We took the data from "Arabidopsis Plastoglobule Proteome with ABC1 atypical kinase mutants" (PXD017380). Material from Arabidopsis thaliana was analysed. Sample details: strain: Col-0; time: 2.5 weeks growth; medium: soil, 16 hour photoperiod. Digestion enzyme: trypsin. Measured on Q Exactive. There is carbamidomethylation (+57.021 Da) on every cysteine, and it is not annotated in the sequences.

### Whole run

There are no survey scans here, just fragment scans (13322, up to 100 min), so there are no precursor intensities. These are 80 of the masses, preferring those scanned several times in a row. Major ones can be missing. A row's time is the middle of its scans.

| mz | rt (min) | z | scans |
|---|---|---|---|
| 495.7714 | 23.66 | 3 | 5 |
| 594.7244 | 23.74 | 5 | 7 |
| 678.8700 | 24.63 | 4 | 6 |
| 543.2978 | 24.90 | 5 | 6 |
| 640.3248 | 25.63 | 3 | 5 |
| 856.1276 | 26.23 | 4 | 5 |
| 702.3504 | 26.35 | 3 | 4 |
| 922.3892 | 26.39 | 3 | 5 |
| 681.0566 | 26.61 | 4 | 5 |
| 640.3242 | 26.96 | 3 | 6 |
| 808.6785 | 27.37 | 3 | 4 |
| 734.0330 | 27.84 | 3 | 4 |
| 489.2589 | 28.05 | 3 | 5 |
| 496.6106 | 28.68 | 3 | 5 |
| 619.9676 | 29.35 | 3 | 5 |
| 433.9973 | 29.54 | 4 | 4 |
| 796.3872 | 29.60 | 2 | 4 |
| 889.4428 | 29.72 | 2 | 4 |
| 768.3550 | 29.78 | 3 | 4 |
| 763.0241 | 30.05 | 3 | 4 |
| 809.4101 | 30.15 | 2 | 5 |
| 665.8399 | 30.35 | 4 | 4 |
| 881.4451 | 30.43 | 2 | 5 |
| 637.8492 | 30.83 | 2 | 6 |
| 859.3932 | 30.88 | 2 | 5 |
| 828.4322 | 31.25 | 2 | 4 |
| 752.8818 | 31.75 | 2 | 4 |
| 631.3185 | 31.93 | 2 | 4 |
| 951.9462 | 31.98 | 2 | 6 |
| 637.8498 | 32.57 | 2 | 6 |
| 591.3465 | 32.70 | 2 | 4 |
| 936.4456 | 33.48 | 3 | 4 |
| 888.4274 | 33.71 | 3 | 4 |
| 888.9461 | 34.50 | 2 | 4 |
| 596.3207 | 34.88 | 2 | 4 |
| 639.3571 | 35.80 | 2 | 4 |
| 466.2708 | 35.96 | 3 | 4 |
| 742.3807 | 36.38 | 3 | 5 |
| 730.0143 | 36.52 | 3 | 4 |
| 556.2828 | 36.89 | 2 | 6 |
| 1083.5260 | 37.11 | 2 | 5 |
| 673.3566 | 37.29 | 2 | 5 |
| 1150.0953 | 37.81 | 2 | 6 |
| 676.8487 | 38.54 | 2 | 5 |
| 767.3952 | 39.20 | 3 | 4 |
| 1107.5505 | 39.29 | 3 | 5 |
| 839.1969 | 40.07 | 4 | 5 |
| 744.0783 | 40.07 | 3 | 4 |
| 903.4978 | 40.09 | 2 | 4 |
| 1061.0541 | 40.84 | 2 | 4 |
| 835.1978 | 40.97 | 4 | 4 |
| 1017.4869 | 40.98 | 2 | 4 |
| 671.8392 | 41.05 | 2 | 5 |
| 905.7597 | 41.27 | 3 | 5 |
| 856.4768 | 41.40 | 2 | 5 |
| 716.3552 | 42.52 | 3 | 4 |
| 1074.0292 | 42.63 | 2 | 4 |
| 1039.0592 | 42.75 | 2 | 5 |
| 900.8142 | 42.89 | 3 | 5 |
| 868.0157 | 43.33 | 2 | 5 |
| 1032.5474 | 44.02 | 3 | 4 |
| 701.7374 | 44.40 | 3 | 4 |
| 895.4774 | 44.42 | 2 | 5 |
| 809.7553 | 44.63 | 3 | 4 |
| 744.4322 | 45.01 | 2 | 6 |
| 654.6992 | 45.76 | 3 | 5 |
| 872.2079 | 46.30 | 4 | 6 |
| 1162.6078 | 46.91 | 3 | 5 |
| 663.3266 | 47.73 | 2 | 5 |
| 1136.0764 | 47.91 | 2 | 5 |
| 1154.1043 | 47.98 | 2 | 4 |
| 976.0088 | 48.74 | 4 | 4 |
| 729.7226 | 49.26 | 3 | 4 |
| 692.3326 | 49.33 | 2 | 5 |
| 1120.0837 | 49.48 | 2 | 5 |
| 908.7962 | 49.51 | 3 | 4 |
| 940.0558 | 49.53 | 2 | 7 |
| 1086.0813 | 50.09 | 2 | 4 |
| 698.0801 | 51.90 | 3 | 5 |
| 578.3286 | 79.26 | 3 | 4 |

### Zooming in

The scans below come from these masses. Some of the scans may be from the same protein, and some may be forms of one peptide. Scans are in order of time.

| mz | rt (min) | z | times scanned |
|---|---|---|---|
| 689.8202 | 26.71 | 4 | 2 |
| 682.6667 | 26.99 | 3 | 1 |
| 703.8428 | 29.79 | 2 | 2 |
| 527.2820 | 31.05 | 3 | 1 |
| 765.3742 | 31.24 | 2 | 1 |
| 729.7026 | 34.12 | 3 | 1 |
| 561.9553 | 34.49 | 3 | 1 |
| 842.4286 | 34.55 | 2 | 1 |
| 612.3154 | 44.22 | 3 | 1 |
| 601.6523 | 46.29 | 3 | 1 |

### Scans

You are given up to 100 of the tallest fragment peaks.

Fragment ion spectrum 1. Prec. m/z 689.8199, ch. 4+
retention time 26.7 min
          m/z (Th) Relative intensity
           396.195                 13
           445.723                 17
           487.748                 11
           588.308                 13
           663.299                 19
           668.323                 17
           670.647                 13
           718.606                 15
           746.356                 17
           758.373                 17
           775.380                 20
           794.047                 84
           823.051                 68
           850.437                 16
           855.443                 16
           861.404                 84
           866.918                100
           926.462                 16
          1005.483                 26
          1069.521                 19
Putative peptide: SSDSGSVEM[Oxidation]KPTAESLEDVKDENASK
Confidence in the match: probable, 90%
Other contenders: -
Annotated peaks: 663.299 is y6 | 396.195 is y7++ | 1005.483 is y9 | 866.918 is y16++ | 794.047 is y22+++ | 823.051 is y23+++ | 861.404 is y24+++

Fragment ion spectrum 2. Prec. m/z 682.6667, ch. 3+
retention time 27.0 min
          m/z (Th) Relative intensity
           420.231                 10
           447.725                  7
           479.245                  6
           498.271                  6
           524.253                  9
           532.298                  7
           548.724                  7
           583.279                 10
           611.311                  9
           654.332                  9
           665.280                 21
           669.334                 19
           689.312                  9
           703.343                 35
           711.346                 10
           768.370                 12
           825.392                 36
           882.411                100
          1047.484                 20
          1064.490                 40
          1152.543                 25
Putative peptide: QAGGVGAAGPGAGGGVGGGGAYSSAR
Confidence in the match: probable, 90%
Other contenders: -
Annotated peaks: 583.279 is y5 | 654.332 is y6 | 711.346 is y7 | 768.370 is y8 | 825.392 is y9 | 882.411 is y10 | 1152.543 is y14 | 669.334 is b9 | 524.253 is b7-NH3

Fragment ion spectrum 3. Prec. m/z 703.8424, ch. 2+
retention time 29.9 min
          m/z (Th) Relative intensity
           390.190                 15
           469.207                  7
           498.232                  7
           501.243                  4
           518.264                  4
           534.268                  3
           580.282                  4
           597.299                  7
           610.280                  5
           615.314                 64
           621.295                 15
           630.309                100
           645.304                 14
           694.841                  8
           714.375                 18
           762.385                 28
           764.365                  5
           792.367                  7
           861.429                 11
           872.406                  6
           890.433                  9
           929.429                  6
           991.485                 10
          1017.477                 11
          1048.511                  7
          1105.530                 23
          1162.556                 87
Putative peptide: FPGGGTQFPQGADK
Confidence in the match: secure, 99%
Other contenders: -
Annotated peaks: 518.264 is y5 | 615.314 is y6 | 762.385 is y7 | 890.433 is y8 | 991.485 is y9 | 1048.511 is y10 | 1105.530 is y11 | 1162.556 is y12 | 630.309 is y13++ | 645.304 is b7 | 792.367 is b8 | 1017.477 is b10 | 501.243 is y5-NH3 | 597.299 is y6-H2O | 621.295 is y13-H2O++ | 872.406 is b9-NH3 | 694.841 is p-H2O++ | 469.207 is internal PQGAD | 498.232 is internal PGGGTQ

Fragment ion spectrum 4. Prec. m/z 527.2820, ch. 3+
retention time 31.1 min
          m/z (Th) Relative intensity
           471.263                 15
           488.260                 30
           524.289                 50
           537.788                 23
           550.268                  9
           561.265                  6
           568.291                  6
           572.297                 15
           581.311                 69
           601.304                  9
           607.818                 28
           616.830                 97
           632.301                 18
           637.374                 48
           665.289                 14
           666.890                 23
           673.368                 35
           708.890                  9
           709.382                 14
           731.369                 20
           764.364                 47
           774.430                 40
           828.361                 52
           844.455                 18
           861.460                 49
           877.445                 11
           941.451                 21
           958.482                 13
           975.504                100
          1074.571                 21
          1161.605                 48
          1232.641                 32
Putative peptide: YAIASVNSHIYSVR
Confidence in the match: secure, 99%
Other contenders: -
Annotated peaks: 524.289 is y4 | 637.374 is y5 | 774.430 is y6 | 861.460 is y7 | 975.504 is y8 | 488.260 is y8++ | 1074.571 is y9 | 537.788 is y9++ | 1161.605 is y10 | 581.311 is y10++ | 1232.641 is y11 | 616.830 is y11++ | 673.368 is y12++ | 708.890 is y13++ | 958.482 is y8-NH3 | 572.297 is y10-H2O++ | 607.818 is y11-H2O++ | 601.304 is b11-H2O++

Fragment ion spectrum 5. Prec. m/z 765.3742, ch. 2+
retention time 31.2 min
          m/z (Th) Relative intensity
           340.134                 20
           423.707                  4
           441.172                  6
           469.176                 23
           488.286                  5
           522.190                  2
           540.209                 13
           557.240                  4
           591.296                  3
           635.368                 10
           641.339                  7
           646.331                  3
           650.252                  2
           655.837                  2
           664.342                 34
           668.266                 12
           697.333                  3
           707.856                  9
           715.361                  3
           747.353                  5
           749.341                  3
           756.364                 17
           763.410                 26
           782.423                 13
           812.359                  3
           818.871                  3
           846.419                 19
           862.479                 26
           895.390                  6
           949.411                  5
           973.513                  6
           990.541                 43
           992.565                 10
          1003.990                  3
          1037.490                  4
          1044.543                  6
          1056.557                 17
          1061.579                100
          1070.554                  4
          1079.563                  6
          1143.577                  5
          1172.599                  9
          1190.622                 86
Putative peptide: DSHEAQVQFALER
Confidence in the match: secure, 99%
Other contenders: -
Annotated peaks: 488.286 is y4 | 763.410 is y6 | 862.479 is y7 | 990.541 is y8 | 1061.579 is y9 | 1190.622 is y10 | 664.342 is y11++ | 707.856 is y12++ | 469.176 is b4 | 540.209 is b5 | 668.266 is b6 | 895.390 is b8 | 973.513 is y8-NH3 | 1044.543 is y9-NH3 | 1172.599 is y10-H2O | 655.837 is y11-NH3++ | 522.190 is b5-H2O | 650.252 is b6-H2O | 441.172 is a4 | 756.364 is p-H2O++

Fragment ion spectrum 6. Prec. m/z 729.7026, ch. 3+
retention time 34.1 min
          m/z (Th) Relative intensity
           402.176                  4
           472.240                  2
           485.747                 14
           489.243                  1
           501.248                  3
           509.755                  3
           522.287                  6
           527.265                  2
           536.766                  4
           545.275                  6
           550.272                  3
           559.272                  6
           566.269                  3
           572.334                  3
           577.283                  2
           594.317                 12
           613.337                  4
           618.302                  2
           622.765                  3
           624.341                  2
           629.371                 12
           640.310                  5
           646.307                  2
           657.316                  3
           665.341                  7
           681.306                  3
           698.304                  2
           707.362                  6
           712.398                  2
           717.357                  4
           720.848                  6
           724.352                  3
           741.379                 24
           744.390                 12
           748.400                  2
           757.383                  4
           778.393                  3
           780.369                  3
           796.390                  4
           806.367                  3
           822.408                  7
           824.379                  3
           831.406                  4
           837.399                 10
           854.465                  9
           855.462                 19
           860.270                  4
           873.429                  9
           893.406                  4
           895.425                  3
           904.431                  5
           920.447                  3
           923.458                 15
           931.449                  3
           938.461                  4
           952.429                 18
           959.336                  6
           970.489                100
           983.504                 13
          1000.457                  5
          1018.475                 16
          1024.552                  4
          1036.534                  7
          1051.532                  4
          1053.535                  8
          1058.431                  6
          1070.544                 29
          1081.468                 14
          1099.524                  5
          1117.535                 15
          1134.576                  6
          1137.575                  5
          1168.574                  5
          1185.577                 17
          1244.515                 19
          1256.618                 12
Putative peptide: EKDVWVM[Oxidation]NVVPEDGPNTLK with an M+1 precursor
Confidence in the match: secure, 98%
Other contenders: -
Annotated peaks: 572.334 is y5 | 629.371 is y6 | 744.390 is y7 | 873.429 is y8 | 970.489 is y9 | 485.747 is y9++ | 472.240 is b4 | 757.383 is b6 | 904.431 is b7 | 1018.475 is b8 | 1117.535 is b9 | 559.272 is b9++ | 1051.532 is y10-H2O | 640.310 is b5-H2O | 1000.457 is b8-H2O | 1053.535 is b9-CH4SO | 1099.524 is b9-H2O | 550.272 is b9-H2O++

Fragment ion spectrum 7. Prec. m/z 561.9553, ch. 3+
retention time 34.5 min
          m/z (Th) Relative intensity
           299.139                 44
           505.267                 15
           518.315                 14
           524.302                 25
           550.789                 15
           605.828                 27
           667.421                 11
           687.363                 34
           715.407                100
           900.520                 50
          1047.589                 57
Putative peptide: FYYYFGKPIETAGK
Confidence in the match: probable, 90%
Other contenders: -
Annotated peaks: 505.267 is y5 | 715.407 is y7 | 900.520 is y9 | 1047.589 is y10 | 524.302 is y10++ | 605.828 is y11++ | 687.363 is y12++

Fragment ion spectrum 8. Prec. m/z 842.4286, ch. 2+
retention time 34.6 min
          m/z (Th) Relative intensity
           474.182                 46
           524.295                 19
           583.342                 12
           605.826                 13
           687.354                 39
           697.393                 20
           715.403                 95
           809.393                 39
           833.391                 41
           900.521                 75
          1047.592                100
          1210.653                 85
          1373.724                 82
The same neutral mass as scan 7, at another charge and at about the same time. The peaks in common include that scan's y7, y9, y10, y10++, y11++ and y12++.
Putative peptide: FYYYFGKPIETAGK
Confidence in the match: probable, 90%
Other contenders: -
Annotated peaks: 715.403 is y7 | 900.521 is y9 | 1047.592 is y10 | 524.295 is y10++ | 1210.653 is y11 | 605.826 is y11++ | 1373.724 is y12 | 687.354 is y12++ | 697.393 is y7-H2O

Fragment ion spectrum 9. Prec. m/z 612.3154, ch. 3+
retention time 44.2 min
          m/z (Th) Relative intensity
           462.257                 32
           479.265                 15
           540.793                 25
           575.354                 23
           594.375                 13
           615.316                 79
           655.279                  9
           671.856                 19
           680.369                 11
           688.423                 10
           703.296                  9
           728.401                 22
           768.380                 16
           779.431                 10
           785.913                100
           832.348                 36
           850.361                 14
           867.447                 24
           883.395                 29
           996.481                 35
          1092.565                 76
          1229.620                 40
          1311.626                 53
Putative peptide: TYDLLHAW[Dioxidation]DIISDIK
Confidence in the match: probable, 85%
Other contenders: -
Annotated peaks: 462.257 is y4 | 688.423 is y6 | 1092.565 is y9 | 1229.620 is y10 | 615.316 is y10++ | 671.856 is y11++ | 728.401 is y12++ | 785.913 is y13++ | 867.447 is y14++ | 479.265 is internal DLLH

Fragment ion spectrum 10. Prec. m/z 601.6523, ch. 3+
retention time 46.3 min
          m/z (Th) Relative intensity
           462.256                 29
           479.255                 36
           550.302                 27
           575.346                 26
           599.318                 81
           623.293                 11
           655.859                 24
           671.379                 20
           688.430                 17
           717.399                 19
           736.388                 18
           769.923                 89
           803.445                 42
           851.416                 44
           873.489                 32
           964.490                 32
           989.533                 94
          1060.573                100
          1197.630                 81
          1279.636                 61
Relative to scan 9, this peptide measures about 31.99 Da lighter. Recurring here: that scan's y4 and y6. Shifted by that mass, divided by the ion's charge: scan 9's y9 to 1060.573, y10 to 1197.630, y10++ to 599.318, y11++ to 655.859, y13++ to 769.923.
Putative peptide: TYDLLHAWDIISDIK
Confidence in the match: secure, 99%
Other contenders: -
Annotated peaks: 462.256 is y4 | 575.346 is y5 | 688.430 is y6 | 803.445 is y7 | 989.533 is y8 | 1060.573 is y9 | 1197.630 is y10 | 599.318 is y10++ | 655.859 is y11++ | 769.923 is y13++

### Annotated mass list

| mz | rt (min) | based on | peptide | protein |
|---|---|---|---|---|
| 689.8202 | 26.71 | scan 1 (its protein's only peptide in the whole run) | SSDSGSVEM[Oxidation]KPTAESLEDVKDENASK | RSA1 (rests on one peptide) |
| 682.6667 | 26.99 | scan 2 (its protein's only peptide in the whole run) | QAGGVGAAGPGAGGGVGGGGAYSSAR | DER1 (rests on one peptide) |
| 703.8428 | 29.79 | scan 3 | FPGGGTQFPQGADK | At1g26850 |
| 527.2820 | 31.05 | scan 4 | YAIASVNSHIYSVR | PES2 |
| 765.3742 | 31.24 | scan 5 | DSHEAQVQFALER | At1g26850 |
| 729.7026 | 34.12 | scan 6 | EKDVWVM[Oxidation]NVVPEDGPNTLK with an M+1 precursor | At3g23300 (or a close relative) |
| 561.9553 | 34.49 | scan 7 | FYYYFGKPIETAGK | PES2 |
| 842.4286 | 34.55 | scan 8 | FYYYFGKPIETAGK | PES2 |
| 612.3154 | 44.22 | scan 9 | TYDLLHAW[Dioxidation]DIISDIK | At3g23300 (or a close relative) |
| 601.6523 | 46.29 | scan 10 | TYDLLHAWDIISDIK | At3g23300 (or a close relative) |

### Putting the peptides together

- Scans 3 and 5: 2 peptides of Probable methyltransferase PMT2 (At1g26850, B9DFI7). These scans cover residues 179-192 and 239-251 of its 616 residues.
- Scans 4, 7 and 8: 2 peptides of Phytyl ester synthase 2, chloroplastic (PES2, Q9LW26). These scans cover residues 312-325 and 627-640 of its 701 residues.
- Scans 6, 9 and 10: 2 peptides of Probable methyltransferase PMT1 (At3g23300, Q8H118). These scans cover residues 474-492 and 516-530 of its 611 residues. Each could also come from a close relative.